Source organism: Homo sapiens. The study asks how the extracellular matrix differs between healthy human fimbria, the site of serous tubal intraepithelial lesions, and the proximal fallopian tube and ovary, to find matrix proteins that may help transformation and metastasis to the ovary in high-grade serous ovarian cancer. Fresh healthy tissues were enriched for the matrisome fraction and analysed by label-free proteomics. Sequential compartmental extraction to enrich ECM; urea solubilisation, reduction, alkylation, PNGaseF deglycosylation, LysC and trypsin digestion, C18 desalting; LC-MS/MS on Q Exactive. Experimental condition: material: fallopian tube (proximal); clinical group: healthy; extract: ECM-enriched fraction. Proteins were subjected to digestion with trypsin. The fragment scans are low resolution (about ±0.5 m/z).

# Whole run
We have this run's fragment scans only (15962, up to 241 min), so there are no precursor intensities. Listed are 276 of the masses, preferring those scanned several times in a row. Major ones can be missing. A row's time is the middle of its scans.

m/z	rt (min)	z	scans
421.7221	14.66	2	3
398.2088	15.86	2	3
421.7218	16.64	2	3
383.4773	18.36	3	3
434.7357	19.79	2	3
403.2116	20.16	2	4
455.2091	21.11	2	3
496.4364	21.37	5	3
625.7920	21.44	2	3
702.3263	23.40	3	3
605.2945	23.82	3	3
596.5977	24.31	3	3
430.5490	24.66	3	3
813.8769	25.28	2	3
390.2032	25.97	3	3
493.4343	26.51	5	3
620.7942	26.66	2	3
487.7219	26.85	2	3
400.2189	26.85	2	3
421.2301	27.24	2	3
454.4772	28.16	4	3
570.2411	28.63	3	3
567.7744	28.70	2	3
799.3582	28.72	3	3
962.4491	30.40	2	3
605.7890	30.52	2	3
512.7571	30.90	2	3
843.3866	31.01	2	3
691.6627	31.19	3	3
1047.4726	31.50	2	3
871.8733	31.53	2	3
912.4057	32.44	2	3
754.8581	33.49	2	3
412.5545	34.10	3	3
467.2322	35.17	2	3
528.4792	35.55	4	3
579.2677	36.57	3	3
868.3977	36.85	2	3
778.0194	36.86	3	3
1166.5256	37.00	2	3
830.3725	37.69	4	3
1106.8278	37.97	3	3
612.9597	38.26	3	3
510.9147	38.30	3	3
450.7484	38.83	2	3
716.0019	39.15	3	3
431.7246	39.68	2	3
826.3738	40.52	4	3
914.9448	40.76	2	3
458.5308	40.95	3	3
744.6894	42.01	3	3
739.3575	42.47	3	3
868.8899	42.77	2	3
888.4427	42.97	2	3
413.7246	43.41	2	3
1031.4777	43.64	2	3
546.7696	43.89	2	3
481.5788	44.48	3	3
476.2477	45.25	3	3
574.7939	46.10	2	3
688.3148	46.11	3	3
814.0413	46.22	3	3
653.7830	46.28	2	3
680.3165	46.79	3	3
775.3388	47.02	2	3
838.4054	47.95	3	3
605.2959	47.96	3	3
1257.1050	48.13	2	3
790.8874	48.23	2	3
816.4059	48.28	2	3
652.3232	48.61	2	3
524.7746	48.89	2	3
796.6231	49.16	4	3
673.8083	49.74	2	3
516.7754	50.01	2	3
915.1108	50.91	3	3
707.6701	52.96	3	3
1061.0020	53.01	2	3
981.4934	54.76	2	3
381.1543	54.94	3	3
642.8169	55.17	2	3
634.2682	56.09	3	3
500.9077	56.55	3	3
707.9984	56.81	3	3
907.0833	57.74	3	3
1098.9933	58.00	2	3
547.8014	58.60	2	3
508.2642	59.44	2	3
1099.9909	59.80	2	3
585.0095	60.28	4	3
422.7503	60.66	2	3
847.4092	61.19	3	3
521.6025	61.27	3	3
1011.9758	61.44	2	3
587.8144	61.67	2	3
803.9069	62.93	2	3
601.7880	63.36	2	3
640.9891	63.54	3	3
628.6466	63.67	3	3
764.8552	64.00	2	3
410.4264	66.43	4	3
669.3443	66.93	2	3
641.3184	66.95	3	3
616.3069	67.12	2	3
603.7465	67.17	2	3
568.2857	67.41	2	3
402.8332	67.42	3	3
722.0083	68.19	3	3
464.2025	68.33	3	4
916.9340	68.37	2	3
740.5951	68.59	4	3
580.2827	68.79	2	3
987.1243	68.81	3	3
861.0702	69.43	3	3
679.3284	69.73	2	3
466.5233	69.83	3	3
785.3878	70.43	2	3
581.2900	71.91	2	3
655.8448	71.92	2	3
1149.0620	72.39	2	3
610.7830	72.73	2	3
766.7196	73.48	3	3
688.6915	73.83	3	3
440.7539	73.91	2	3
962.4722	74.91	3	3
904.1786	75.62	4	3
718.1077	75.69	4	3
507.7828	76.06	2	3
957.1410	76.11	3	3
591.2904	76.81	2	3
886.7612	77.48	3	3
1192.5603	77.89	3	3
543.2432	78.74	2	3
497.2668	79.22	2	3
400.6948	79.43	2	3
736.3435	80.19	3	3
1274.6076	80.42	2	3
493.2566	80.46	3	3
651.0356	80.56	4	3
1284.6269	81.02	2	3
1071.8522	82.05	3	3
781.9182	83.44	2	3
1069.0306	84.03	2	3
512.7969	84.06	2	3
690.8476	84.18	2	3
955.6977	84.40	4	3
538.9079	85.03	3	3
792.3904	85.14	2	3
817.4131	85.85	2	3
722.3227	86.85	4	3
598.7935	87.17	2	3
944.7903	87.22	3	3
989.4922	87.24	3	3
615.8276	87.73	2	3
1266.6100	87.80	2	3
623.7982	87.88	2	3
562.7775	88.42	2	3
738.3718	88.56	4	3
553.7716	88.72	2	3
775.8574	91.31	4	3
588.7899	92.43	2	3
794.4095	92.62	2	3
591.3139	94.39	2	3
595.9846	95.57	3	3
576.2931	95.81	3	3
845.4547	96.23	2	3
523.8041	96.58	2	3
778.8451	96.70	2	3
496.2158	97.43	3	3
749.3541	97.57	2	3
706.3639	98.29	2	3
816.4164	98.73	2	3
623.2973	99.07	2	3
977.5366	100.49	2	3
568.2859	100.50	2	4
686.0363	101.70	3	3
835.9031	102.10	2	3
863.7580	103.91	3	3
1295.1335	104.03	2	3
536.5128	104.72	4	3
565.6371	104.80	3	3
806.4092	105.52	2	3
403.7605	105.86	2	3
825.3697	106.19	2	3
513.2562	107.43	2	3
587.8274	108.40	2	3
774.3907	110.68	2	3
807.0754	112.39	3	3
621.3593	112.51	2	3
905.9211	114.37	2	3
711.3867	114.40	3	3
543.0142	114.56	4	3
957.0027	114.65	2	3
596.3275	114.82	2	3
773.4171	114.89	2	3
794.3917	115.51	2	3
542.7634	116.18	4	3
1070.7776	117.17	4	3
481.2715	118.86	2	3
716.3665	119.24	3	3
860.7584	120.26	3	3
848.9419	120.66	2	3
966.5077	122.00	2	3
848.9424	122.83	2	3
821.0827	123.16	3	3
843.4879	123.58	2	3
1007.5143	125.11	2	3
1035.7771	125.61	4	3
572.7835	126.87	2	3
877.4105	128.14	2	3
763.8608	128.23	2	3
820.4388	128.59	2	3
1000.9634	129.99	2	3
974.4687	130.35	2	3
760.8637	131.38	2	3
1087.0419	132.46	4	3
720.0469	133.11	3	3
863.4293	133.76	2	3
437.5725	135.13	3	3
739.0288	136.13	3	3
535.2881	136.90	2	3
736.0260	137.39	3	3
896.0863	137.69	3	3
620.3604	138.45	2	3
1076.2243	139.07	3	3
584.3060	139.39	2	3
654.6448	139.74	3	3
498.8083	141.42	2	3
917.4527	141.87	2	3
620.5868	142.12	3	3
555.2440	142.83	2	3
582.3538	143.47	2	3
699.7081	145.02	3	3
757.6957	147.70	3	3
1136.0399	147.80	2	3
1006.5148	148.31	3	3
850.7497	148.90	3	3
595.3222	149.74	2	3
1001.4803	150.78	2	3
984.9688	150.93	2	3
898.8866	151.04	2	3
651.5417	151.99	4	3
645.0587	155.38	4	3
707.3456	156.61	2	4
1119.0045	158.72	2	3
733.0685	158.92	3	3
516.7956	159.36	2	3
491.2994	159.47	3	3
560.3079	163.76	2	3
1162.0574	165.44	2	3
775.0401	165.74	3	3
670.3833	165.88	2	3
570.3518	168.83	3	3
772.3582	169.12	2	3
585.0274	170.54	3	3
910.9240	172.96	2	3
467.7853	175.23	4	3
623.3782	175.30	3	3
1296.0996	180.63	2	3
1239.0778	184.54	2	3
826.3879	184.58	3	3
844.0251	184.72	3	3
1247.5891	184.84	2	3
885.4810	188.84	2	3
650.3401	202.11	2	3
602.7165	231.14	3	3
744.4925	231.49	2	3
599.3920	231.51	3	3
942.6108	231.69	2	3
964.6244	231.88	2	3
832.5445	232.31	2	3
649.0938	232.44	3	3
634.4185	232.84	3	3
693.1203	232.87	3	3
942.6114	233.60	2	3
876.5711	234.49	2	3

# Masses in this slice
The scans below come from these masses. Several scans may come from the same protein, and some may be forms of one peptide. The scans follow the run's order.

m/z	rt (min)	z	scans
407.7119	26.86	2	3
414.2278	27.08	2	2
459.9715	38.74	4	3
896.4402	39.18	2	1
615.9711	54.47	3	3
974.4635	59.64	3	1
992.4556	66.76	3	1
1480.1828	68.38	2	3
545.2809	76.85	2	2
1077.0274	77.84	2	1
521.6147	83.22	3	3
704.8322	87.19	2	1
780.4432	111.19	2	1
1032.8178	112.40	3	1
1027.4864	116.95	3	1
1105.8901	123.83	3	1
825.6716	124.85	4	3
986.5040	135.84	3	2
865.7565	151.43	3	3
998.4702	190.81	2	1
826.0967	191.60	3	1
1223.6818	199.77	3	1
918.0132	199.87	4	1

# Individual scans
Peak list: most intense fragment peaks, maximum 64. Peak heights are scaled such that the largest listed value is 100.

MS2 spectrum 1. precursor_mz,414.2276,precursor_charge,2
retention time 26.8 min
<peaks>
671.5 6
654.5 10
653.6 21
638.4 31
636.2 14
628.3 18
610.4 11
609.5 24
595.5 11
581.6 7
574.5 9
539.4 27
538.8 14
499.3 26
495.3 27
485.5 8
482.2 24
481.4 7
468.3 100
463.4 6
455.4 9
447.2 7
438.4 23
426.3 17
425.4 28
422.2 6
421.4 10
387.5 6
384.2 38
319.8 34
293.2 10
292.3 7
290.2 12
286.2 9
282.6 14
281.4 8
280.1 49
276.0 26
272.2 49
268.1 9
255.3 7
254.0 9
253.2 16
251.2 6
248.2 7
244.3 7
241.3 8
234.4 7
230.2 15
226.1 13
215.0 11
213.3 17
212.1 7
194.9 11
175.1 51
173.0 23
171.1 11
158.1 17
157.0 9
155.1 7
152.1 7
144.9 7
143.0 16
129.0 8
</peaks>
Assignments:
158.1  y1-NH3
173.0  b1
175.1  y1
212.1  b2-H2O
230.2  b2
255.3  y2-NH3
272.2  y2
481.4  b4-H2O
482.2  b4-NH3
485.5  y4
499.3  b4
539.4  b5-NH3
Ranked matches:
* [Carbamyl]-EGLRGPR 90%
From: Collagen alpha-2(I) chain (COL1A2, P08123)

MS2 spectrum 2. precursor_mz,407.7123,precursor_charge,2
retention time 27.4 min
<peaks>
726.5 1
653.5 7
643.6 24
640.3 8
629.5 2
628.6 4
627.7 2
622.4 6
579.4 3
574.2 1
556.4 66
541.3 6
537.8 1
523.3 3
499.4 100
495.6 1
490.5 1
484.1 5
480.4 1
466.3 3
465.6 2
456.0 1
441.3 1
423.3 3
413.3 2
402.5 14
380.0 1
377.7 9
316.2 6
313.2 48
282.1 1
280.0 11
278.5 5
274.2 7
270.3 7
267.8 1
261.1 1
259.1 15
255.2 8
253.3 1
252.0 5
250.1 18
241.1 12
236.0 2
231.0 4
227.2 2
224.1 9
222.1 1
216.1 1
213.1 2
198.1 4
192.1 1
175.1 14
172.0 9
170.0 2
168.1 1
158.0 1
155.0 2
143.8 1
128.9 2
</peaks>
Assignments:
172.0  b2
175.1  y1
241.1  b3-H2O
250.1  y5^2
259.1  b3
274.2  y2
313.2  y3-H2O
316.2  b4
402.5  y4
466.3  b6-H2O
484.1  b6
499.4  y5
523.3  b7-H2O
541.3  b7
556.4  y6
622.4  b8-H2O
640.3  b8
643.6  y7
Ranked matches:
* [Carbamyl]-GASGPAGVR 85%
* another sequence or form 15%
From: Collagen alpha-2(I) chain (COL1A2, P08123)

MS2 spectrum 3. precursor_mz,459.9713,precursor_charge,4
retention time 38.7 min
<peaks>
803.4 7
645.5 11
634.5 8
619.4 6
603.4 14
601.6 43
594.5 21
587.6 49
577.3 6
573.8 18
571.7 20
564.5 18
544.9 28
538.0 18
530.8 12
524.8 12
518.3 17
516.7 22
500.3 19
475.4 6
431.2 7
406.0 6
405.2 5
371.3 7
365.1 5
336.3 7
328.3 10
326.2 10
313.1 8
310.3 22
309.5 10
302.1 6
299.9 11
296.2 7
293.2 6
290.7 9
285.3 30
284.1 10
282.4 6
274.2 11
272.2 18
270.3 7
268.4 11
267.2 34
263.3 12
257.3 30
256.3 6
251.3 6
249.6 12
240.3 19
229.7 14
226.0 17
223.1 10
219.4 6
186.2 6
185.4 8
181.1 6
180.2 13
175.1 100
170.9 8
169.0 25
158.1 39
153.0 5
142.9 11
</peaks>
Assignments:
158.1  y1-NH3
175.1  y1
272.2  y2
587.6  y10^2
Ranked matches:
* IQEYEFTDDPIDVPR 95%
From: Transcriptional adapter 3 (TADA3, O75528)

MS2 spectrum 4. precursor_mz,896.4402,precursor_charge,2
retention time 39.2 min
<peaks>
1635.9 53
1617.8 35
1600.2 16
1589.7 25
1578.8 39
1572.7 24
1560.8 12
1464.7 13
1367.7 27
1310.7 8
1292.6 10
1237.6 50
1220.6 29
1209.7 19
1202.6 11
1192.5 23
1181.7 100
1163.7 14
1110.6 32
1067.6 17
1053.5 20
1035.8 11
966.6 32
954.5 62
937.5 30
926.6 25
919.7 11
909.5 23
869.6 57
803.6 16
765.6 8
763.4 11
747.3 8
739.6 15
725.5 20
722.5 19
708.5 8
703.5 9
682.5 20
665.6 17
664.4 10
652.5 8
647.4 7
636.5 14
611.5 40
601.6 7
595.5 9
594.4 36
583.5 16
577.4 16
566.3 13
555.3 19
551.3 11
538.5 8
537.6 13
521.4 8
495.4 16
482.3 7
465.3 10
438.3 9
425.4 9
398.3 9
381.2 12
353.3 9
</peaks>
Assignments:
425.4  b4
465.3  b5-NH3
482.3  b5
555.3  y5
583.5  a6
594.4  y6-H2O or b6-NH3
611.5  b6
664.4  b7-H2O
682.5  b7
708.5  y7-NH3
722.5  b8-NH3
725.5  y7
937.5  b11-NH3
954.5  b11
966.6  y10
1053.5  y11
1067.6  b12
1110.6  y12
1163.7  y13-H2O
1181.7  y13
1220.6  b14-NH3
1237.6  b14
1310.7  y14
1367.7  y15
1464.7  y16-NH3
1560.8  y17-H2O
1578.8  y17
1617.8  b18
1635.9  y18
Ranked matches:
* RGPNGEAGSAGP[Oxidation]P[Oxidation]GPP[Oxidation]GLR 70%
* another sequence or form 30%
From: Collagen alpha-2(I) chain (COL1A2, P08123), if the peptide is right

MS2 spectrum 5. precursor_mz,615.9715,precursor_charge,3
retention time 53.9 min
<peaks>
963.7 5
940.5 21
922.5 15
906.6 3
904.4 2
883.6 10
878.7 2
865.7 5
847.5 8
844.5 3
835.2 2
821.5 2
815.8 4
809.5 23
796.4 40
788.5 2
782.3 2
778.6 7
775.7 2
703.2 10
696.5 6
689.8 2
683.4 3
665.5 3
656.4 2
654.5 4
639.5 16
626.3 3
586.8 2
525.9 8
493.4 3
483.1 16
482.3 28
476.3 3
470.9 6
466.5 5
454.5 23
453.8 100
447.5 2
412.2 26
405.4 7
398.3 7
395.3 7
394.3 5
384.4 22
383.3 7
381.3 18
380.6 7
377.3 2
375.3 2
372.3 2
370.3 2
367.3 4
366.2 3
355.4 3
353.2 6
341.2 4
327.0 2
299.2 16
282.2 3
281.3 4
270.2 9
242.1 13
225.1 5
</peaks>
Assignments:
270.2  b6^2
367.3  b4-H2O
372.3  y4
412.2  y5-NH3
453.8  y10^2
470.9  b11^2
482.3  y11^2
525.9  y12^2
626.3  b7
639.5  y7
654.5  y15^2
683.4  b8
696.5  y8
703.2  y16^2
796.4  b9
809.5  y9
844.5  y19^2
883.6  b10
906.6  y10
922.5  b11-H2O
940.5  b11
963.7  y11
Ranked matches:
* TGP[Oxidation]P[Oxidation]GPSGISGPP[Oxidation]GPP[Oxidation]GPAGK 50%
* TGPP[Oxidation]GP[Oxidation]SGISGPP[Oxidation]GPP[Oxidation]GPAGK 15%
* another sequence or form 35%
Same sequence; the site is what is uncertain.
From: Collagen alpha-2(I) chain (COL1A2, P08123), if the peptide is right

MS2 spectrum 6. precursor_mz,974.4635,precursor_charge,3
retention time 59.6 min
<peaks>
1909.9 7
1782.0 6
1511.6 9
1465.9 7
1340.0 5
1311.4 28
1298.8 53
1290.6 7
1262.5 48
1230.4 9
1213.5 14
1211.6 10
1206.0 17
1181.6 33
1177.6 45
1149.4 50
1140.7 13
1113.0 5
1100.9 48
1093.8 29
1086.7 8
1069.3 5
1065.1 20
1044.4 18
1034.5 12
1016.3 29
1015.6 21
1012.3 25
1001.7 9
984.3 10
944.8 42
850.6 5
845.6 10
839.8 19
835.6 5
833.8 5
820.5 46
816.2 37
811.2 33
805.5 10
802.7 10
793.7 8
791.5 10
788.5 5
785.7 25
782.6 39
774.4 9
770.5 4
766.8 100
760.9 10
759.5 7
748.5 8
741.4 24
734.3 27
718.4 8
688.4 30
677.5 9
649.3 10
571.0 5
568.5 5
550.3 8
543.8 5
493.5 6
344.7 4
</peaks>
Assignments:
741.4  y13^2
748.5  y7-H2O
791.5  b6
839.8  y22^3
1012.3  y9
1015.6  y18^2
1034.5  b8-H2O
1140.7  y10
1340.0  y23^2
1909.9  b16
Ranked matches:
* EIYTHFTC[Carbamidomethyl]ATDTKNVQFVFDAVTDV 20%
* VEKPGGQDKGSQEDDPAATQRPPSNGGAK 5%
* another sequence or form 75%
More than one peptide fits the precursor and some of the fragments.
From: Guanine nucleotide-binding protein G(i) subunit alpha-2 (GNAI2, P04899) (or a close relative), if the peptide is right

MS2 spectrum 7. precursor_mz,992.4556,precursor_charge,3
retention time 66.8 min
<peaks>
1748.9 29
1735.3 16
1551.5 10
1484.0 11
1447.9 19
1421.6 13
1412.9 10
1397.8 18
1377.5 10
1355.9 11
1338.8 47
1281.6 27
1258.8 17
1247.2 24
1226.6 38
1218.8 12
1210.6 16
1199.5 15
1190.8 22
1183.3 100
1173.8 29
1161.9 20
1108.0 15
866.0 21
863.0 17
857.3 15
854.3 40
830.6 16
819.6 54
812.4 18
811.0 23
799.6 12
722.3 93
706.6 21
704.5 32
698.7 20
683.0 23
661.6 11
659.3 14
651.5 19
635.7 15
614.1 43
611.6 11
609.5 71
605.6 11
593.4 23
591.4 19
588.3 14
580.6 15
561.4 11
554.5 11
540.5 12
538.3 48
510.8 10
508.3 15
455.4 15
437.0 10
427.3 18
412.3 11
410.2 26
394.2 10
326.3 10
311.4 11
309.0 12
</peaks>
Assignments:
394.2  b5-H2O
412.3  b5
593.4  b8-H2O
614.1  y13^2
698.7  b16^2
819.6  y18^2
1183.3  y25^2
1210.6  b14
1218.8  y26^2
1226.6  y13
1247.2  y27^2
1338.8  b15
1412.9  y15
Ranked matches:
* GP[Oxidation]P[Oxidation]GAAGAP[Oxidation]GPQGFQGPAGEP[Oxidation]GEP[Oxidation]GQTGPAGAR 25%
* another sequence or form 75%
From: Collagen alpha-2(I) chain (COL1A2, P08123), if the peptide is right

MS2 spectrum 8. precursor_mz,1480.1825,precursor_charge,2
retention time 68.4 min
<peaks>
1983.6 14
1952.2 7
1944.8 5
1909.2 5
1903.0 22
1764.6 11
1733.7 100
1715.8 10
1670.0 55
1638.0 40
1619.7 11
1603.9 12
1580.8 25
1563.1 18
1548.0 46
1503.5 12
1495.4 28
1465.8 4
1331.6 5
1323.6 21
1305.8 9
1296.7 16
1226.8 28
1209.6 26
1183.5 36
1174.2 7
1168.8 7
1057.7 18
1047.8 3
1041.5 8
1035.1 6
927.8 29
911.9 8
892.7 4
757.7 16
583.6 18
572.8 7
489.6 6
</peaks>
Assignments:
757.7  y8
927.8  y10
1047.8  b13
1174.2  y25-H2O^2
1183.5  y25^2
1209.6  y13-NH3 or y26-H2O^2
1226.8  y13
1305.8  b15-NH3
1465.8  y16-H2O
1548.0  b18
1580.8  y17
1638.0  y18
1733.7  b20
1952.2  y21-H2O
Ranked matches:
* GPP[Oxidation]GAAGAP[Oxidation]GPQGFQGPAGEP[Oxidation]GEP[Oxidation]GQTGPAGAR 30%
* another sequence or form 70%
From: Collagen alpha-2(I) chain (COL1A2, P08123), if the peptide is right

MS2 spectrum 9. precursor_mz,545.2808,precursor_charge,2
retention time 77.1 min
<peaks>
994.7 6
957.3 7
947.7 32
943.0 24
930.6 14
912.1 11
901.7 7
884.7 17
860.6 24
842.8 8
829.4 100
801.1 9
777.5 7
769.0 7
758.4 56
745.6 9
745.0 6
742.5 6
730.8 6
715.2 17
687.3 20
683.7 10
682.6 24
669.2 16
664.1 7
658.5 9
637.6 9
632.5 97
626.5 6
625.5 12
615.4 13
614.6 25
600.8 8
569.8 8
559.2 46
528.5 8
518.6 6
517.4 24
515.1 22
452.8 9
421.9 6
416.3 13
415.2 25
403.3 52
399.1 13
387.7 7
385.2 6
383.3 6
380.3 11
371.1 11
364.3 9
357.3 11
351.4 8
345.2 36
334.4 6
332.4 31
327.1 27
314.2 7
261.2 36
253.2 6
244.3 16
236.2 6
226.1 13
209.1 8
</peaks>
Assignments:
261.2  y2
314.2  y3-H2O
327.1  b3-H2O
332.4  y3
345.2  b3
385.2  y4-H2O
403.3  y4
559.2  b5
632.5  y6
687.3  b6
745.6  y7
758.4  b7
829.4  b8
860.6  y8
930.6  y9-NH3
947.7  y9
Ranked matches:
* [Carbamyl]-VSDLTQAANK 90%
From: Desmin (DES, P17661)

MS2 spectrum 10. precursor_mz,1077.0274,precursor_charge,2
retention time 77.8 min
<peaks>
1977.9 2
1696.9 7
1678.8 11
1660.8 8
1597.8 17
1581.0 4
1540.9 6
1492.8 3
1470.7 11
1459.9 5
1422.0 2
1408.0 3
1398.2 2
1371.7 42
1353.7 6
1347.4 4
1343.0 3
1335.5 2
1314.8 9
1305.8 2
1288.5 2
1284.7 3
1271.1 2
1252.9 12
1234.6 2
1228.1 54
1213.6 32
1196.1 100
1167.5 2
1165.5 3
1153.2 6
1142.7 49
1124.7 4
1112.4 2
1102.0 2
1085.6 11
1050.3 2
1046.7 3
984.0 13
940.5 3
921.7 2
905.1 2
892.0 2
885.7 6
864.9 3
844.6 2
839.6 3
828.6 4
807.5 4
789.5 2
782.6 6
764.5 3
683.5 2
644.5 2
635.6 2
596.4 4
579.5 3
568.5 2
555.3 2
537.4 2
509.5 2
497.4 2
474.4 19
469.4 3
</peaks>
Assignments:
474.4  y4
537.4  b6-H2O
555.3  b6
644.5  y6
683.5  b8
764.5  b9-H2O
782.6  b9
839.6  b10
844.6  y8
940.5  b11
984.0  y22^2
1085.6  y11
1124.7  y12-H2O
1142.7  y12
1165.5  b14
1213.6  y13
1234.6  b15-H2O
1252.9  b15
1314.8  y14
1353.7  y15-H2O
1371.7  y15
1470.7  y16
1581.0  y18-H2O
Ranked matches:
* GEP[Oxidation]GVVGAVGTAGPSGP[Oxidation]SGLP[Oxidation]GER 60%
* GEP[Oxidation]GVVGAVGTAGP[Oxidation]SGPSGLP[Oxidation]GER 10%
* another sequence or form 30%
Same sequence; the site is what is uncertain.
From: Collagen alpha-2(I) chain (COL1A2, P08123), if the peptide is right

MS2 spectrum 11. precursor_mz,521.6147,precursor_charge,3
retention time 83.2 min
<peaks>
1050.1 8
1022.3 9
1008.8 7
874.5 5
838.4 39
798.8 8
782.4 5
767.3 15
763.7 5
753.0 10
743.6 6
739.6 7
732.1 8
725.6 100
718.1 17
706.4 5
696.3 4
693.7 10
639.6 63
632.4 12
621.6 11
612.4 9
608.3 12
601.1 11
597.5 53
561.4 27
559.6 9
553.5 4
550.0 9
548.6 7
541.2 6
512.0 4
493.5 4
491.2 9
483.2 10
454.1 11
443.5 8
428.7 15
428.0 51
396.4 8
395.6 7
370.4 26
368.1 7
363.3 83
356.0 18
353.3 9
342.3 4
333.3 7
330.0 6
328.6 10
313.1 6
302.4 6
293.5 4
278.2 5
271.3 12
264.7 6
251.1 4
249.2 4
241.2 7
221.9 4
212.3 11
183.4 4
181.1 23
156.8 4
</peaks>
Assignments:
221.9  y4^2
278.2  y5^2
356.0  b9^2
363.3  y7^2
370.4  b5
483.2  b6
541.2  y12^2
561.4  b14^2
597.5  y13^2
612.4  y6
639.6  b8
718.1  y16^2
725.6  y7
767.3  b10
838.4  b11
Ranked matches:
* GAAGLP[Oxidation]GVAGAP[Oxidation]GLP[Oxidation]GPR 70%
* GAAGLP[Oxidation]GVAGAP[Oxidation]GLPGP[Oxidation]R 5%
* another sequence or form 25%
Same sequence; the site is what is uncertain.
From: Collagen alpha-2(I) chain (COL1A2, P08123), if the peptide is right

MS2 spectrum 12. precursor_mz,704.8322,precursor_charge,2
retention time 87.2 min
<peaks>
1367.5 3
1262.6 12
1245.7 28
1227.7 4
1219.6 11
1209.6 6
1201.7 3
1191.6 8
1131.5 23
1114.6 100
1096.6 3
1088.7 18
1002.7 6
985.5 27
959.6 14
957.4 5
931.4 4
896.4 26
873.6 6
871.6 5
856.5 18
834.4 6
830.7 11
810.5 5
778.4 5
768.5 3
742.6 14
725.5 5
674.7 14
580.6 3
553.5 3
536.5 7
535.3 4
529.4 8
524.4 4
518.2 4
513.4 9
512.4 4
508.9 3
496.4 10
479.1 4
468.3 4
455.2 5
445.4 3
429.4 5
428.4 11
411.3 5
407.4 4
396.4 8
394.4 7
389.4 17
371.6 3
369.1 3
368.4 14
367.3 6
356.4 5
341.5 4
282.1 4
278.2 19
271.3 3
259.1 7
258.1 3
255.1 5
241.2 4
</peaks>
Assignments:
271.3  b2
278.2  y2
356.4  a3
367.3  b3-NH3
389.4  y6-H2O^2 or y3-H2O
407.4  y3
428.4  b7-H2O^2
496.4  b4-NH3
513.4  b4
518.2  y4-H2O
725.5  b6-NH3
742.6  b6
778.4  y6-NH3
856.5  b7-NH3
873.6  b7
896.4  y7
985.5  b8-NH3
1114.6  b9-NH3
1131.5  b9
1191.6  y10-H2O
1209.6  y10
1245.7  b10-NH3
1262.6  b10
Ranked matches:
* [Carbamyl]-RALETQMEEMK 90%
From: Myosin-11 (MYH11, P35749)

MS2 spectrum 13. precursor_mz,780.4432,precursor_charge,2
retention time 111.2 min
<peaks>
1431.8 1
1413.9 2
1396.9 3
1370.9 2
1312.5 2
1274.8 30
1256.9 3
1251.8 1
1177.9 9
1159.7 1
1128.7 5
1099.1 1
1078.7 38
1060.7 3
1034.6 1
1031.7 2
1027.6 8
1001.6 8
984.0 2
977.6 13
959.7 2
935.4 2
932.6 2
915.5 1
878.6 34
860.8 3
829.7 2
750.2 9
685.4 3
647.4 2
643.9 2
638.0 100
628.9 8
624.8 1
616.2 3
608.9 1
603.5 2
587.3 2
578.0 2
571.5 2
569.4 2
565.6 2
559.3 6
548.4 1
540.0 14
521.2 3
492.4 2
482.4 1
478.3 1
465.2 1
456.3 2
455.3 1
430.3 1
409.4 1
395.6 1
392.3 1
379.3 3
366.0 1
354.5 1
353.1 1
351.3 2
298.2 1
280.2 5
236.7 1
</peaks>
Assignments:
540.0  y9^2
559.3  y5
628.9  y11-H2O^2
638.0  y11^2
685.4  y12-H2O^2
878.6  y7
977.6  y8
1001.6  b8
1060.7  y9-H2O
1078.7  y9
1177.9  y10
1256.9  y11-H2O
1274.8  y11
1396.9  b12-NH3
1413.9  b12
Ranked matches:
* [Carbamyl]-EIPVTVYRPTLTK 85%
* another sequence or form 15%
From: a variant or close relative of Periostin (POSTN, Q15063)

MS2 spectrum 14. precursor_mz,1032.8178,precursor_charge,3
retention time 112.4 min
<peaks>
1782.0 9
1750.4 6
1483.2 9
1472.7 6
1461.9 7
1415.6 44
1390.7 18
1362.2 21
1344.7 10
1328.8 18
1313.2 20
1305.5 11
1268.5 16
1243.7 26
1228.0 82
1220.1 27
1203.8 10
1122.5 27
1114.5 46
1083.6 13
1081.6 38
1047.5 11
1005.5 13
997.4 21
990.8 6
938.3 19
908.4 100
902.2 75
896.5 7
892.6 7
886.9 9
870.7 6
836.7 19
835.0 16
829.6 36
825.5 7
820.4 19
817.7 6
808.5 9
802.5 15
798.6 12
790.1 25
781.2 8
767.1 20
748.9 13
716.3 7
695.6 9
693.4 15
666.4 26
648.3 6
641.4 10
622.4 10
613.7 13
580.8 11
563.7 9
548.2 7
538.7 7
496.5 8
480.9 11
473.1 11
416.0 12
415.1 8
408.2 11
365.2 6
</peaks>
Assignments:
473.1  y8^2
693.4  y13^2
798.6  y15^2
829.6  y7
908.4  y27^3
1114.5  y22^2
1220.1  y24^2
1228.0  y11
1305.5  y26^2 or b27^2
1328.8  y12
1390.7  y28^2
1461.9  b30^2
Ranked matches:
* GFP[Oxidation]GP[Oxidation]P[Oxidation]GPDGLP[Oxidation]GSM[Oxidation]GPP[Oxidation]GTPSVDHGFLVTR 15%
* GFP[Oxidation]GP[Oxidation]P[Oxidation]GP[Oxidation]DGLP[Oxidation]GSMGPP[Oxidation]GTPSVDHGFLVTR 5%
* GFP[Oxidation]GPP[Oxidation]GP[Oxidation]DGLP[Oxidation]GSM[Oxidation]GPPGTP[Oxidation]SVDHGFLVTR 5%
* another sequence or form 75%
Same sequence; the site is what is uncertain.
From: Collagen alpha-1(IV) chain (COL4A1, P02462), if the peptide is right

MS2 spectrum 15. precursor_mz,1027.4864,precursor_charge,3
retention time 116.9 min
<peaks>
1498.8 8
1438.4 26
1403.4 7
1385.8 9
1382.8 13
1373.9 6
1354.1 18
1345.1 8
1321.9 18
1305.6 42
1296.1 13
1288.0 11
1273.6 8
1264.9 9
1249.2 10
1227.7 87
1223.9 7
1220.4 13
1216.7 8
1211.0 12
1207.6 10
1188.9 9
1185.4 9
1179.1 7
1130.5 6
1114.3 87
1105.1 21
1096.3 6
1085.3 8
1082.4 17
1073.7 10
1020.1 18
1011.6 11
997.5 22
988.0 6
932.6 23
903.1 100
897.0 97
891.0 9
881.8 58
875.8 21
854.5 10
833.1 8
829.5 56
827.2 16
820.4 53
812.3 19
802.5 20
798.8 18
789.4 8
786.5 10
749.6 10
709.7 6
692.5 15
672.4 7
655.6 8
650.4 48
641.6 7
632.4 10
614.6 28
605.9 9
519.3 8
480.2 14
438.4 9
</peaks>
Assignments:
614.6  y11^2
692.5  y6
789.4  y15-H2O^2
798.8  y15^2
827.2  y16^2
829.5  y7
833.1  y25^3
854.5  b9
903.1  y27^3
1105.1  y22-H2O^2
1114.3  y22^2
1130.5  y10
1220.4  y24^2
1223.9  b26^2
1227.7  y11
1305.6  y26^2
1385.8  y13
1403.4  b29^2
1498.8  y14
Ranked matches:
* GFP[Oxidation]GPP[Oxidation]GPDGLP[Oxidation]GSM[Oxidation]GPP[Oxidation]GTPSVDHGFLVTR 70%
* another sequence or form 30%
From: Collagen alpha-1(IV) chain (COL4A1, P02462), if the peptide is right

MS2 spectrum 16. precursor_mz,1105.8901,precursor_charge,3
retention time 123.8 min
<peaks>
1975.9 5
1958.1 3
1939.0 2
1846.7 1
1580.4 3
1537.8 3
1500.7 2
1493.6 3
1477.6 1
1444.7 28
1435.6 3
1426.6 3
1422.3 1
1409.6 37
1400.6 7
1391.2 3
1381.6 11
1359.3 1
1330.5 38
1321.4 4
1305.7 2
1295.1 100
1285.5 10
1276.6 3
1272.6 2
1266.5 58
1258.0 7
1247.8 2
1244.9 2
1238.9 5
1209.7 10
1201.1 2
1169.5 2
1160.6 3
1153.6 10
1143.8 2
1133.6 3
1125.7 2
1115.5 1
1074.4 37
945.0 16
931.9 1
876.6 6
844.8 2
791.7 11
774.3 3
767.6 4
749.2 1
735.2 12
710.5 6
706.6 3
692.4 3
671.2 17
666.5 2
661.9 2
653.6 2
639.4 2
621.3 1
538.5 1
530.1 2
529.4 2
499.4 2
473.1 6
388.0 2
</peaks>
Assignments:
639.4  b8-H2O
671.2  y13^2
706.6  y14^2
735.2  y15^2
774.3  y7
791.7  y16^2
876.6  y18^2
1074.4  y22^2
1153.6  y24^2 or y11-NH3
1169.5  b14
1209.7  y25^2 or y12-H2O
1266.5  y26^2
1285.5  y27-H2O^2
1295.1  y27^2
1330.5  y28^2
1391.2  b32-H2O^2
1409.6  y30^2
1444.7  y31^2
1537.8  y33^2
1975.9  b23
Ranked matches:
* GPSGEAGTAGP[Oxidation]P[Oxidation]GTP[Oxidation]GPQGLLGAP[Oxidation]GILGLP[Oxidation]GSRGER 40%
* another sequence or form 60%
From: Collagen alpha-2(I) chain (COL1A2, P08123), if the peptide is right

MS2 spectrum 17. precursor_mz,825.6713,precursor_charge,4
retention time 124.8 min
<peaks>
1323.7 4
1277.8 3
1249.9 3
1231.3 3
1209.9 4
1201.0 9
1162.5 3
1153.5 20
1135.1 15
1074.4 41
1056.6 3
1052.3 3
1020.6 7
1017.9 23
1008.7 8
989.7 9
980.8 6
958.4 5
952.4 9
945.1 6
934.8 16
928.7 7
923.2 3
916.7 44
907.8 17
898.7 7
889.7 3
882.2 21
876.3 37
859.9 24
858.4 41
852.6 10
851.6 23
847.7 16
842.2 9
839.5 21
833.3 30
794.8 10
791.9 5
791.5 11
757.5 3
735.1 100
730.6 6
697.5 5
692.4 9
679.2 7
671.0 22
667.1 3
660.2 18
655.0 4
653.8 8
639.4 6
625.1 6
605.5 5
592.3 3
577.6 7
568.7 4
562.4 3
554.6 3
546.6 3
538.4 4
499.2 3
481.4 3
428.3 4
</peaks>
Assignments:
428.3  b5
671.0  y13^2
735.1  y15^2
791.5  y16^2
833.3  y26-H2O^3
858.4  y27^3
859.9  b20^2
876.3  y18^2
882.2  y28^3 or b11
916.7  b21^2
934.8  y30^3
945.1  b22^2
1008.7  y21-H2O^2
1017.9  y21^2
1052.3  b13
1074.4  y22^2
1153.5  b14 or y24^2
Ranked matches:
* GPSGEAGTAGPP[Oxidation]GTP[Oxidation]GPQGLLGAP[Oxidation]GILGLP[Oxidation]GSRGER 35%
* another sequence or form 65%
From: Collagen alpha-2(I) chain (COL1A2, P08123), if the peptide is right

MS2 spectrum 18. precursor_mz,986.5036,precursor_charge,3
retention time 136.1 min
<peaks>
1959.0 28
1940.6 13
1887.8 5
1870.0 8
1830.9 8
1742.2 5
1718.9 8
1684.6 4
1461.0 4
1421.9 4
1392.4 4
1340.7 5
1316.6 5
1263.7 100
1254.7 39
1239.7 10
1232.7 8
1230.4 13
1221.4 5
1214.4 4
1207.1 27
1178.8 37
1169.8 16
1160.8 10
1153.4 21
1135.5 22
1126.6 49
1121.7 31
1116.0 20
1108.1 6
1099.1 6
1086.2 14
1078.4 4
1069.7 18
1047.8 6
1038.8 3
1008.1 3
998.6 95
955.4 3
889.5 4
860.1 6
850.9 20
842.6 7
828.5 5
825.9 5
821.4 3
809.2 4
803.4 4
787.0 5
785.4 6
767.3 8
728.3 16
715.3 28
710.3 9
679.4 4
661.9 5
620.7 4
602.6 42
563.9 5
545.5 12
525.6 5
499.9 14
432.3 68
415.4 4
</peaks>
Assignments:
432.3  y4
499.9  y10^2
545.5  y5
563.9  y12^2
602.6  y6
710.3  b9-H2O
715.3  y7
728.3  b9
767.3  b10-H2O
785.4  b10
803.4  b19^2
828.5  y8
850.9  b20-H2O^2
860.1  b20^2
998.6  y10
1038.8  y22^2
1069.7  y11
1116.0  y24^2
1121.7  b26^2
1126.6  y12
1135.5  b14-H2O
1153.4  b14
1169.8  b27-H2O^2
1178.8  b27^2
1207.1  b28^2
1230.4  y27^2
1239.7  y13
1254.7  b29-H2O^2
1263.7  b29^2
1392.4  b32^2
1718.9  b20
Ranked matches:
* GPSGEAGTAGPP[Oxidation]GTP[Oxidation]GPQGLLGAP[Oxidation]GILGLP[Oxidation]GSR 20%
* GPSGEAGTAGPP[Oxidation]GTPGP[Oxidation]QGLLGAP[Oxidation]GILGLP[Oxidation]GSR 15%
* another sequence or form 65%
Same sequence; the site is what is uncertain.
From: Collagen alpha-2(I) chain (COL1A2, P08123), if the peptide is right

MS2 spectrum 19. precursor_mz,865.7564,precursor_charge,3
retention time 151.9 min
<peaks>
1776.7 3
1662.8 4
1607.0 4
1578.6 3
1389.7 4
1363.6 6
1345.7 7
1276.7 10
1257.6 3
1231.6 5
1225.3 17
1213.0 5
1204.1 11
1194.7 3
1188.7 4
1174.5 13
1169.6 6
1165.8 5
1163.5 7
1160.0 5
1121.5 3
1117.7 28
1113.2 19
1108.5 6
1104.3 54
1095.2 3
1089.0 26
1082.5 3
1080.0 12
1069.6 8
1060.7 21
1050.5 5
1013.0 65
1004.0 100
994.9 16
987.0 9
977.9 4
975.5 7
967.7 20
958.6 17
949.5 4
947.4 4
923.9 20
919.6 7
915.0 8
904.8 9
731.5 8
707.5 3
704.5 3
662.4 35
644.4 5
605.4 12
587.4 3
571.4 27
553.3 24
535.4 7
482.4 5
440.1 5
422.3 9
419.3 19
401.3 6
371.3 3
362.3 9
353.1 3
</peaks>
Assignments:
362.3  y3
587.4  y5-NH3
644.4  y17^3
704.5  b12^2
919.6  y7
1108.5  b19-H2O^2
1117.7  y9 or b19^2
1188.7  y10
1225.3  b21^2
1276.7  b11-H2O
1389.7  b12-H2O
Ranked matches:
* FYAPWCGHCKTLAPTWEELSKK 45%
* another sequence or form 55%
From: Thioredoxin domain-containing protein 5 (TXNDC5, Q8NBS9), if the peptide is right

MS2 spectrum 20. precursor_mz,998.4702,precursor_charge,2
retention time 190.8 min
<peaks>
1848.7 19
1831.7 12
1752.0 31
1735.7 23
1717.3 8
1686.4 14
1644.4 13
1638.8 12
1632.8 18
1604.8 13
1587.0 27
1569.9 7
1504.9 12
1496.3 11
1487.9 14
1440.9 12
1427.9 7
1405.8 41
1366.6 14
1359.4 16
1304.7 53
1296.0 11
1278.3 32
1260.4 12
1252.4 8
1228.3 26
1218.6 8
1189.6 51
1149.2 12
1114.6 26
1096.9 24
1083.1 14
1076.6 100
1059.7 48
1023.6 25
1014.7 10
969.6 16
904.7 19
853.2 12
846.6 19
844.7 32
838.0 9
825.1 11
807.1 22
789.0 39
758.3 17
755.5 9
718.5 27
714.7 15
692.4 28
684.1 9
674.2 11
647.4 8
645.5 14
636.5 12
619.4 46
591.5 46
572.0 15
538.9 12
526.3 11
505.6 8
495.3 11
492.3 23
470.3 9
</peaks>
Assignments:
492.3  b4
538.9  y9^2
591.5  b5
619.4  y5
692.4  b6
718.5  y6
853.2  y15^2
1076.6  y9
1189.6  y10
1304.7  y11
1405.8  y12
1487.9  y13-NH3
1504.9  y13
Ranked matches:
* [Carbamyl]-TFAEVTDLDNEVNNMLK 85%
* another sequence or form 15%
From: Laminin subunit gamma-1 (LAMC1, P11047)

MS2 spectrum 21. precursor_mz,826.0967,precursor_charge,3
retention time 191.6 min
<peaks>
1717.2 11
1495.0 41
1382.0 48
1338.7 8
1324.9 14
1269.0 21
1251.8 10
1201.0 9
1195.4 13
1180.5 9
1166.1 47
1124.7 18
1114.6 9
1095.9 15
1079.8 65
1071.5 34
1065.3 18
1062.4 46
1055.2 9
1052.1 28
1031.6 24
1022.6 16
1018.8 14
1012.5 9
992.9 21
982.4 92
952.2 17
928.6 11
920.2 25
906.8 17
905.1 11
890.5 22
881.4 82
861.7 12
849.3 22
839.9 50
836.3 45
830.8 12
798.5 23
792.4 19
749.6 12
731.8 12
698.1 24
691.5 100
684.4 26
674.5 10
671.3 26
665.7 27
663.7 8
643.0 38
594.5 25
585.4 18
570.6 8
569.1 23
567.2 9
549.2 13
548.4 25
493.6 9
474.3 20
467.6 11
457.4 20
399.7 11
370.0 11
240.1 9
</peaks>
Assignments:
548.4  y10^2
585.4  b6
594.5  y5
691.5  b14^2
798.5  b16^2
839.9  b17-H2O^2
849.3  b17^2
881.4  y8
906.8  b18^2
982.4  y9
992.9  b20^2
1022.6  y20-H2O^2
1031.6  y20^2
1079.8  y21^2
1269.0  b13
1382.0  b14
1495.0  b15
Ranked matches:
* GLFPAVLNLASNALITTN[Deamidated]ATC[Carbamidomethyl]GEK 85%
* another sequence or form 15%
From: Laminin subunit alpha-2 (LAMA2, P24043)

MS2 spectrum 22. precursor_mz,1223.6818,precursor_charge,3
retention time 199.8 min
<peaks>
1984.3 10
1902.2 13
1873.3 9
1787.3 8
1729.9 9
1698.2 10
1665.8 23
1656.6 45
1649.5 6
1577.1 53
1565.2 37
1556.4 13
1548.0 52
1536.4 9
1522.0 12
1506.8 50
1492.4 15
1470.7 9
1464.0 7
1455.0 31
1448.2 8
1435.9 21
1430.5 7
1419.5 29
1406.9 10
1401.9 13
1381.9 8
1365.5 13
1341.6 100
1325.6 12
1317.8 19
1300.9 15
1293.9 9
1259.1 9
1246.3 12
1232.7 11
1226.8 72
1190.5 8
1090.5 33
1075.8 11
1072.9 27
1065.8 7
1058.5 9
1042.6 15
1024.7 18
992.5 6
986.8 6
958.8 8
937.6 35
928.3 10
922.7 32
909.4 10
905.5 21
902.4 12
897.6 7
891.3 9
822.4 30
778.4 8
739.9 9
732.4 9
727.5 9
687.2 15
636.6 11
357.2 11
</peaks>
Assignments:
357.2  y3
687.2  y6
905.5  b10-NH3
922.7  b10
958.8  y9
1024.7  y20-H2O^2
1058.5  b22^2
1072.9  y10
1226.8  y12
1232.7  y24^2
1300.9  b14-H2O
1325.6  y26^2
1341.6  y13
1365.5  y27-H2O^2
1401.9  b15-H2O
1455.0  y14
1506.8  b16
1536.4  y30^2
1548.0  b32^2
1565.2  y31^2
1577.1  b33^2
1656.6  b34^2
Ranked matches:
* ALLAATGPNLPSVLTSPLGTQLVLDPGNSALLGC[Carbamidomethyl]PIK 90%
From: ADAMTS-like protein 1 (ADAMTSL1, Q8N6G6)

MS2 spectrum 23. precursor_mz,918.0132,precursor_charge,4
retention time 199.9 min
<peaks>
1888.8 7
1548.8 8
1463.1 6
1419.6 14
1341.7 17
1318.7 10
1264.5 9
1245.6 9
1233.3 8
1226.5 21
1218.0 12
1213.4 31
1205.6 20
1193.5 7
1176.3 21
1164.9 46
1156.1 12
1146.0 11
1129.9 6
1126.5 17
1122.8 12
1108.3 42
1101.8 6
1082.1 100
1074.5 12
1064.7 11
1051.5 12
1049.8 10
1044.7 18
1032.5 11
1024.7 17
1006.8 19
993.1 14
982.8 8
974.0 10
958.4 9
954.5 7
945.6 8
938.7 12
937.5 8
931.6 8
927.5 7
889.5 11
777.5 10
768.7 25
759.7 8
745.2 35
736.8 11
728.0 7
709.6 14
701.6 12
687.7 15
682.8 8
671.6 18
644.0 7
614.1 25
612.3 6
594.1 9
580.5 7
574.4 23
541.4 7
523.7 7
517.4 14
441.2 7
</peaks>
Same neutral mass as scan 22, in a different charge state and at about the same time. Recurring here: scan 22's y9, y12 and y13.
Assignments:
517.4  y4
541.4  b6
574.4  y5
580.5  b7-H2O
614.1  y12^2
671.6  y13^2
728.0  y14^2
777.5  y15^2
958.4  y9
993.1  b21-H2O^2
1024.7  y20-H2O^2
1049.8  b22-H2O^2
1082.1  y21^2
1108.3  b23^2
1164.9  b24^2
1176.3  y23^2
1205.6  b13
1213.4  b25-H2O^2
1226.5  y12
1318.7  b14
1341.7  y13
1548.8  b32^2
Ranked matches:
* ALLAATGPNLPSVLTSPLGTQLVLDPGNSALLGC[Carbamidomethyl]PIK 90%
From: ADAMTS-like protein 1 (ADAMTSL1, Q8N6G6)

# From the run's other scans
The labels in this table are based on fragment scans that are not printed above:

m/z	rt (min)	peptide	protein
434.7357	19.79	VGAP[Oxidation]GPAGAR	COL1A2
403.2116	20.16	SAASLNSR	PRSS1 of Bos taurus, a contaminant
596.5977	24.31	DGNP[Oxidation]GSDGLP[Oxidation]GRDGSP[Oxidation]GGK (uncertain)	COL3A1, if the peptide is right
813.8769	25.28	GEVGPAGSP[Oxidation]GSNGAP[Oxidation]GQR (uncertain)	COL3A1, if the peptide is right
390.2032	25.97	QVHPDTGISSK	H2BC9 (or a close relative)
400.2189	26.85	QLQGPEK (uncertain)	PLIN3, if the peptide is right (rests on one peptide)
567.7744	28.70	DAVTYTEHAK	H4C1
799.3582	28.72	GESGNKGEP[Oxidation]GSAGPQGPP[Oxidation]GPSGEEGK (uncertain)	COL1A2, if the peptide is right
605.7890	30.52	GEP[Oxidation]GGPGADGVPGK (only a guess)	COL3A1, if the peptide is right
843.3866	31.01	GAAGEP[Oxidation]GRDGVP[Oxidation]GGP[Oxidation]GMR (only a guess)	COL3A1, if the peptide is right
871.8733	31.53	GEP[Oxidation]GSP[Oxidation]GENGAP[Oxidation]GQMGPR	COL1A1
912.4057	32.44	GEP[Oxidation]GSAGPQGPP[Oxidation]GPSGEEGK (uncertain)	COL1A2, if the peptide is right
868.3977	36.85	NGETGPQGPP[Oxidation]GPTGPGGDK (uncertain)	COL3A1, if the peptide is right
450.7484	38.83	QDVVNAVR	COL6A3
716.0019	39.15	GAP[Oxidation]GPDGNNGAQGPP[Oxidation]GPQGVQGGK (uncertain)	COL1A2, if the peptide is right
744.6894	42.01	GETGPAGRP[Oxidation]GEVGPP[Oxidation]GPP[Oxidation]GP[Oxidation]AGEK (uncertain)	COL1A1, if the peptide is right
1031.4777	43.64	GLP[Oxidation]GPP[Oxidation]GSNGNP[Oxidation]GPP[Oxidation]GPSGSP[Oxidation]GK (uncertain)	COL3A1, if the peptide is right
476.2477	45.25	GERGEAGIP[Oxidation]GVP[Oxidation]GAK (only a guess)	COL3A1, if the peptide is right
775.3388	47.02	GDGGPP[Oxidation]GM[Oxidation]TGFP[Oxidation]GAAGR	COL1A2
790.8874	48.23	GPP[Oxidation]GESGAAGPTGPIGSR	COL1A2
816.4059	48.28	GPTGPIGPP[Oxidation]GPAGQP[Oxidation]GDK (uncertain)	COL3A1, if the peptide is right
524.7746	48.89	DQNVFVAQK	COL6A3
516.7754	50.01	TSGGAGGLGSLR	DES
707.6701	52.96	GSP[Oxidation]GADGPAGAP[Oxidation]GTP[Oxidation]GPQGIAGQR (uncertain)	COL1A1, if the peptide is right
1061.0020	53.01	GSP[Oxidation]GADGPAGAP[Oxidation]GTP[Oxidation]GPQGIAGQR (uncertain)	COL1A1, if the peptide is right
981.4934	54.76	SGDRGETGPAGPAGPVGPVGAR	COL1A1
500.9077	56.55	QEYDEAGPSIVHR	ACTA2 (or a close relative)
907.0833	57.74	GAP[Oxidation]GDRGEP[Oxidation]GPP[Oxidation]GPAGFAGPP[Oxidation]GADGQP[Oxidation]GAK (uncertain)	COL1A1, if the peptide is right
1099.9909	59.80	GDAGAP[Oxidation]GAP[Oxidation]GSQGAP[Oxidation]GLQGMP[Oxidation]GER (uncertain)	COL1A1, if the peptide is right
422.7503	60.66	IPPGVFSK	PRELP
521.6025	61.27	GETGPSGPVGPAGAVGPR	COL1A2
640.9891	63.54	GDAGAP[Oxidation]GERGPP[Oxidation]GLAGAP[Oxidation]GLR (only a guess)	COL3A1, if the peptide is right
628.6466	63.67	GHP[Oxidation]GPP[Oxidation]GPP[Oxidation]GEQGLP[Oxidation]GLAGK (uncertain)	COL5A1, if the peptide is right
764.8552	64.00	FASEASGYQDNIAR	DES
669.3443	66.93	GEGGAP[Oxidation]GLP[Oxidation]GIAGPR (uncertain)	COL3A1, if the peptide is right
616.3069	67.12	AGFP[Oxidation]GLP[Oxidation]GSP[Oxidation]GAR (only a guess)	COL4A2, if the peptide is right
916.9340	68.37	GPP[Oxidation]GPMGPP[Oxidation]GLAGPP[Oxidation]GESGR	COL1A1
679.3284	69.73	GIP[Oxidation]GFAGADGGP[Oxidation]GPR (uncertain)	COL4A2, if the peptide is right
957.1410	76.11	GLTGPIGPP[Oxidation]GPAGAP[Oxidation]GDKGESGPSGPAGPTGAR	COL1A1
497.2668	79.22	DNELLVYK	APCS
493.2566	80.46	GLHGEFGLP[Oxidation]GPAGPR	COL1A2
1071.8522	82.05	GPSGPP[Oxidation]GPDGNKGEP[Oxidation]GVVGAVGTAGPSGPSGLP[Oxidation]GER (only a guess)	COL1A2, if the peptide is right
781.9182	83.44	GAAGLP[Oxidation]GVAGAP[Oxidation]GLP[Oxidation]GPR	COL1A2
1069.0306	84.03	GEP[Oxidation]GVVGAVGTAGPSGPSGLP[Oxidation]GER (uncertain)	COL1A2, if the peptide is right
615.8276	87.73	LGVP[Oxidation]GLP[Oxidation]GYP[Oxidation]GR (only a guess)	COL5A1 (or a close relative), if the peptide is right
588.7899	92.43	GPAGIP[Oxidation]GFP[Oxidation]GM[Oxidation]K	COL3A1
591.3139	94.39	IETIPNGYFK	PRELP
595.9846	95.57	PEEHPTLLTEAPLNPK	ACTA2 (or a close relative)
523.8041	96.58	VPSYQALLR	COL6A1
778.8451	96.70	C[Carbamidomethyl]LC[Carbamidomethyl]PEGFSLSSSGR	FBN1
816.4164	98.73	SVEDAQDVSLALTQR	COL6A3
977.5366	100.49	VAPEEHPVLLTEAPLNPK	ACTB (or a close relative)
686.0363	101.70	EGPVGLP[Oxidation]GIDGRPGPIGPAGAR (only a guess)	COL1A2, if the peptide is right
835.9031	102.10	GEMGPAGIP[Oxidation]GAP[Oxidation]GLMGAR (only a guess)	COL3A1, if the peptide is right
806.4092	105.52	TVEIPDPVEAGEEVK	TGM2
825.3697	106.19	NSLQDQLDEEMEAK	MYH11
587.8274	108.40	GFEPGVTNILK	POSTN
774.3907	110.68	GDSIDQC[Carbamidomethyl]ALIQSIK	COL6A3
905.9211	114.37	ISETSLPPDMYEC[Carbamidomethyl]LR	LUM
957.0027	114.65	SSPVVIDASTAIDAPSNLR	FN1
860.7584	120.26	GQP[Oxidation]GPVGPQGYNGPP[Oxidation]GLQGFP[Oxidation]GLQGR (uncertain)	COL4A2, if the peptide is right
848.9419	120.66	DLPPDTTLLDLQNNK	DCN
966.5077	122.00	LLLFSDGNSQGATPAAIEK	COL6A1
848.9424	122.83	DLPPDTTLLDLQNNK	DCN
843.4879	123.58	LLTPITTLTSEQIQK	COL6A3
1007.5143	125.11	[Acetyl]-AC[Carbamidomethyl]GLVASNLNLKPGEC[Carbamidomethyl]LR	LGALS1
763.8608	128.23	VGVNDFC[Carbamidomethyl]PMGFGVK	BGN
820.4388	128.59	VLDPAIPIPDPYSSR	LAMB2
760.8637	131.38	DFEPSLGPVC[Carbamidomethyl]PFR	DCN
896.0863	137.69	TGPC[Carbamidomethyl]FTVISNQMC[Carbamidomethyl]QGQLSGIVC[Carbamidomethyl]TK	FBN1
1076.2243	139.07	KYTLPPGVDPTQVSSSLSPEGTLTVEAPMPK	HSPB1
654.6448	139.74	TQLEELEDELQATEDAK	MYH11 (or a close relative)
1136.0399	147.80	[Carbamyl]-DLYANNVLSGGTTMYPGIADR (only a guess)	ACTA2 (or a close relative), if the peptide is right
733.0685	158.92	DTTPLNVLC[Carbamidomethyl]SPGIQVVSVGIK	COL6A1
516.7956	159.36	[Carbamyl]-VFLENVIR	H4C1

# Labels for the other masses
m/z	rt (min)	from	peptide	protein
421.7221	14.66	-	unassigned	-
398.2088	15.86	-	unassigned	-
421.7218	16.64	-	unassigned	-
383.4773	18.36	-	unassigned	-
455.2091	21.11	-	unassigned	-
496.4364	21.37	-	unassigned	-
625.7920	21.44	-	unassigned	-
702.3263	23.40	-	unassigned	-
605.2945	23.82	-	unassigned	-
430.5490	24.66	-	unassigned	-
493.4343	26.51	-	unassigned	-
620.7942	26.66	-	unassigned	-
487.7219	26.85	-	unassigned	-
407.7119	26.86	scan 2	[Carbamyl]-GASGPAGVR	COL1A2
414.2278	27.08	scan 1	[Carbamyl]-EGLRGPR	COL1A2
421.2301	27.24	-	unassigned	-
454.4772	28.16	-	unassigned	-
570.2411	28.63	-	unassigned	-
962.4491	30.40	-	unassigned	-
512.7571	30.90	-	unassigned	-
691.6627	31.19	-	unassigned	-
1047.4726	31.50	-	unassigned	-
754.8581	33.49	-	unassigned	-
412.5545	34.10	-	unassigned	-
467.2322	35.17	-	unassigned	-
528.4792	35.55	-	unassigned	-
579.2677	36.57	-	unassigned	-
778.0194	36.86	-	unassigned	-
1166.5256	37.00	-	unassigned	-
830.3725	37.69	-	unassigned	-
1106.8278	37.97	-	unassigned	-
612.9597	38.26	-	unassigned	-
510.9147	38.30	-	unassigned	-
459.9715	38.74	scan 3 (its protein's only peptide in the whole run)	IQEYEFTDDPIDVPR	TADA3 (rests on one peptide)
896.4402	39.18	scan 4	RGPNGEAGSAGP[Oxidation]P[Oxidation]GPP[Oxidation]GLR (uncertain)	COL1A2, if the peptide is right
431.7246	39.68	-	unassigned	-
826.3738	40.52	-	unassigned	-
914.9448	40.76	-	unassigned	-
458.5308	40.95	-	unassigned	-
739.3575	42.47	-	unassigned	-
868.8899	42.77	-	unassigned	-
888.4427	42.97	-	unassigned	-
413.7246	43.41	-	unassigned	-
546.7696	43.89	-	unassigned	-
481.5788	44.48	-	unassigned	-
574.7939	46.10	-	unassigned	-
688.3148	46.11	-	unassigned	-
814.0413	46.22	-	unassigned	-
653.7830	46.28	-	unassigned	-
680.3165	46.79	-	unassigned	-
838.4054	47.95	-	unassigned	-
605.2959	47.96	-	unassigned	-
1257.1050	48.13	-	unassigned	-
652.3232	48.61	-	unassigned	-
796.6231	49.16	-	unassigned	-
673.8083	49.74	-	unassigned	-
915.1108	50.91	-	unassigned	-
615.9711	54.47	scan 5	TGP[Oxidation]P[Oxidation]GPSGISGPP[Oxidation]GPP[Oxidation]GPAGK (uncertain)	COL1A2, if the peptide is right
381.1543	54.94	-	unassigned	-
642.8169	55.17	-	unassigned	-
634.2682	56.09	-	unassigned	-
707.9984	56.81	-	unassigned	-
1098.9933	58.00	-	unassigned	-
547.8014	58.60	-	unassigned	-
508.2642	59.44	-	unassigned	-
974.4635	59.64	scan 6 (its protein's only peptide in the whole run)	EIYTHFTC[Carbamidomethyl]ATDTKNVQFVFDAVTDV (only a guess)	GNAI2 (or a close relative), if the peptide is right (rests on one peptide)
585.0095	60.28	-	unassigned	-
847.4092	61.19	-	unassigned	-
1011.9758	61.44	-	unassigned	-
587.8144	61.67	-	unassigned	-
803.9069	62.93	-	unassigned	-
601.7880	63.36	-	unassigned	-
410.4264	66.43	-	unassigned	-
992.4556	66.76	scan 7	GP[Oxidation]P[Oxidation]GAAGAP[Oxidation]GPQGFQGPAGEP[Oxidation]GEP[Oxidation]GQTGPAGAR (only a guess)	COL1A2, if the peptide is right
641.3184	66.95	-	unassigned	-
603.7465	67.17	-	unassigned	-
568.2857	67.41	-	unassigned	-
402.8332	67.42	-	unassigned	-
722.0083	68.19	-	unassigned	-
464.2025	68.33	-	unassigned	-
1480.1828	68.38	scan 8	GPP[Oxidation]GAAGAP[Oxidation]GPQGFQGPAGEP[Oxidation]GEP[Oxidation]GQTGPAGAR (only a guess)	COL1A2, if the peptide is right
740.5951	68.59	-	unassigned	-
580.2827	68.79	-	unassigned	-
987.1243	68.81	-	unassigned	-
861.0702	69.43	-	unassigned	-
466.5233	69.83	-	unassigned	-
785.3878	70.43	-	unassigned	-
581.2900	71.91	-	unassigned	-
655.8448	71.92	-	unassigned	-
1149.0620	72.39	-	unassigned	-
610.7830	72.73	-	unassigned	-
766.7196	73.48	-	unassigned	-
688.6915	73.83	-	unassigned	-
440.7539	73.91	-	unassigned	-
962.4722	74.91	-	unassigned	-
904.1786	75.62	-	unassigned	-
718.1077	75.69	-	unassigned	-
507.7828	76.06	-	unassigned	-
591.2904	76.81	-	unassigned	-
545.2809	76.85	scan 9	[Carbamyl]-VSDLTQAANK	DES
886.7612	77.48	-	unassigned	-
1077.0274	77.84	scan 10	GEP[Oxidation]GVVGAVGTAGPSGP[Oxidation]SGLP[Oxidation]GER (uncertain)	COL1A2, if the peptide is right
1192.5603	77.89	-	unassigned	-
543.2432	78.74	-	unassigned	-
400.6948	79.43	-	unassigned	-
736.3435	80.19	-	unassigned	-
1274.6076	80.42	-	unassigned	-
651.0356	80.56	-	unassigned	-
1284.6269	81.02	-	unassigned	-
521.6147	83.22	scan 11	GAAGLP[Oxidation]GVAGAP[Oxidation]GLP[Oxidation]GPR (uncertain)	COL1A2, if the peptide is right
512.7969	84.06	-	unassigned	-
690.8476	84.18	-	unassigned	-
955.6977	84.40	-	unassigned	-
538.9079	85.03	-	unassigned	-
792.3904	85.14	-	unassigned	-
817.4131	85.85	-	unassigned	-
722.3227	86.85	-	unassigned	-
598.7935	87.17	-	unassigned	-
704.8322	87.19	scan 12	[Carbamyl]-RALETQMEEMK	MYH11
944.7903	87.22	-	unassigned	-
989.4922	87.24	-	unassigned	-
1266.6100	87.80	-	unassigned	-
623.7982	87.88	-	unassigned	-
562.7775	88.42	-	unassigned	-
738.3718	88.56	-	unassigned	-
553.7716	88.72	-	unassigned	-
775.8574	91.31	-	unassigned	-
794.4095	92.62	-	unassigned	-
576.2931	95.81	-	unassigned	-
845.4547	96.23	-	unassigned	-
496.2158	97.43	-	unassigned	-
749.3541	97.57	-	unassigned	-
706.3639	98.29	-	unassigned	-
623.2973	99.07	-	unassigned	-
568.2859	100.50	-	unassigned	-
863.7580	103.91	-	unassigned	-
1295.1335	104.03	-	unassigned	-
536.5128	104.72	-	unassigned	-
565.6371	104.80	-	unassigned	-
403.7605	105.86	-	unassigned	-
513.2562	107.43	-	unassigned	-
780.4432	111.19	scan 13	[Carbamyl]-EIPVTVYRPTLTK	a variant or close relative of POSTN
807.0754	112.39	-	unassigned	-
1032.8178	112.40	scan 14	GFP[Oxidation]GP[Oxidation]P[Oxidation]GPDGLP[Oxidation]GSM[Oxidation]GPP[Oxidation]GTPSVDHGFLVTR (only a guess)	COL4A1, if the peptide is right
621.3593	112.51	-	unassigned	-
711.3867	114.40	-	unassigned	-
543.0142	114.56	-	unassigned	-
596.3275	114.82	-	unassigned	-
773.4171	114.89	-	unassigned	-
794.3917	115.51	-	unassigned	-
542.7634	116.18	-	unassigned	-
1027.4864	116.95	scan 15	GFP[Oxidation]GPP[Oxidation]GPDGLP[Oxidation]GSM[Oxidation]GPP[Oxidation]GTPSVDHGFLVTR (uncertain)	COL4A1, if the peptide is right
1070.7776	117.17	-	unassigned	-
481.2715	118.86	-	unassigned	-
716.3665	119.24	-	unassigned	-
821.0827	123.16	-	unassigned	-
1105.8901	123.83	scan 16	GPSGEAGTAGP[Oxidation]P[Oxidation]GTP[Oxidation]GPQGLLGAP[Oxidation]GILGLP[Oxidation]GSRGER (only a guess)	COL1A2, if the peptide is right
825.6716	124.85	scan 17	GPSGEAGTAGPP[Oxidation]GTP[Oxidation]GPQGLLGAP[Oxidation]GILGLP[Oxidation]GSRGER (only a guess)	COL1A2, if the peptide is right
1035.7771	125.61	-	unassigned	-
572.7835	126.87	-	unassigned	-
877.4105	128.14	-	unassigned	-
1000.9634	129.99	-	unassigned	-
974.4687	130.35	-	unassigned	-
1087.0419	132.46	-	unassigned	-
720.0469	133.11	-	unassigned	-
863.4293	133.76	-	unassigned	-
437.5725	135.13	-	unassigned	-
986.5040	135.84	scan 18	GPSGEAGTAGPP[Oxidation]GTP[Oxidation]GPQGLLGAP[Oxidation]GILGLP[Oxidation]GSR (only a guess)	COL1A2, if the peptide is right
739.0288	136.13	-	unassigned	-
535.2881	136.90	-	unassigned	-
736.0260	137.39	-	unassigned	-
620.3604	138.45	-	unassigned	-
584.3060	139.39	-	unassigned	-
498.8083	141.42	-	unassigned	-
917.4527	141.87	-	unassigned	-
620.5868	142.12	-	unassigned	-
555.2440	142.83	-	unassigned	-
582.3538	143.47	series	likely an ethoxylated polymer, one of a series 44.026 Da apart in neutral mass	-
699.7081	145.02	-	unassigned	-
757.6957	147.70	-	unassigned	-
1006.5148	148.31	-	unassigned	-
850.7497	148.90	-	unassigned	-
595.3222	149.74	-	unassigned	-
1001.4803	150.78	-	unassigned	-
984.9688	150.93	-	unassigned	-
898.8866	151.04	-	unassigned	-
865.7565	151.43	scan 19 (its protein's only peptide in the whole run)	FYAPWCGHCKTLAPTWEELSKK (only a guess)	TXNDC5, if the peptide is right (rests on one peptide)
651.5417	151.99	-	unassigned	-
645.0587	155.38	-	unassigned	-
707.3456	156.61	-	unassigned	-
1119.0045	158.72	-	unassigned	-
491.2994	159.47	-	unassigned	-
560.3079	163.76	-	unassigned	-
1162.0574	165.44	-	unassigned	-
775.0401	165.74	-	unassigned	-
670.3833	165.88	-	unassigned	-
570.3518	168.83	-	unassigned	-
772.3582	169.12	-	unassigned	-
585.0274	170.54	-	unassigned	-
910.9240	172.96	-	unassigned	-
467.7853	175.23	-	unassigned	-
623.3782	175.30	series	likely an ethoxylated polymer, one of a series 44.026 Da apart in neutral mass	-
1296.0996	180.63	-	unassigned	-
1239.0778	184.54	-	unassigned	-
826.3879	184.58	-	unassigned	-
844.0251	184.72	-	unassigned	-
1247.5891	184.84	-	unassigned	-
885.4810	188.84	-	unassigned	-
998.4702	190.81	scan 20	[Carbamyl]-TFAEVTDLDNEVNNMLK	LAMC1
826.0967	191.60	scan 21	GLFPAVLNLASNALITTN[Deamidated]ATC[Carbamidomethyl]GEK	LAMA2
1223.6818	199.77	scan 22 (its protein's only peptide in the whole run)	ALLAATGPNLPSVLTSPLGTQLVLDPGNSALLGC[Carbamidomethyl]PIK	ADAMTSL1 (rests on one peptide)
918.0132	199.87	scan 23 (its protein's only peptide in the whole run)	ALLAATGPNLPSVLTSPLGTQLVLDPGNSALLGC[Carbamidomethyl]PIK	ADAMTSL1 (rests on one peptide)
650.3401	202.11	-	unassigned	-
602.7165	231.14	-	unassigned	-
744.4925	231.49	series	likely an ethoxylated polymer, one of a series 44.026 Da apart in neutral mass	-
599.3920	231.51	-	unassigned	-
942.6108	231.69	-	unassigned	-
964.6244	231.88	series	likely an ethoxylated polymer, one of a series 44.026 Da apart in neutral mass	-
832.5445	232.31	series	likely an ethoxylated polymer, one of a series 44.026 Da apart in neutral mass	-
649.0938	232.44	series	likely an ethoxylated polymer, one of a series 44.026 Da apart in neutral mass	-
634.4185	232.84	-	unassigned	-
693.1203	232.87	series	likely an ethoxylated polymer, one of a series 44.026 Da apart in neutral mass	-
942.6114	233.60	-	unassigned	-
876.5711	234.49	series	likely an ethoxylated polymer, one of a series 44.026 Da apart in neutral mass	-

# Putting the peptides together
- Scans 1 and 2: 2 peptides of Collagen alpha-2(I) chain (COL1A2, P08123). These scans cover residues 424-432 and 816-822 of its 1366 residues. Scans 4, 5, 7, 8, 10, 11, 16, 17 and 18 may belong here too.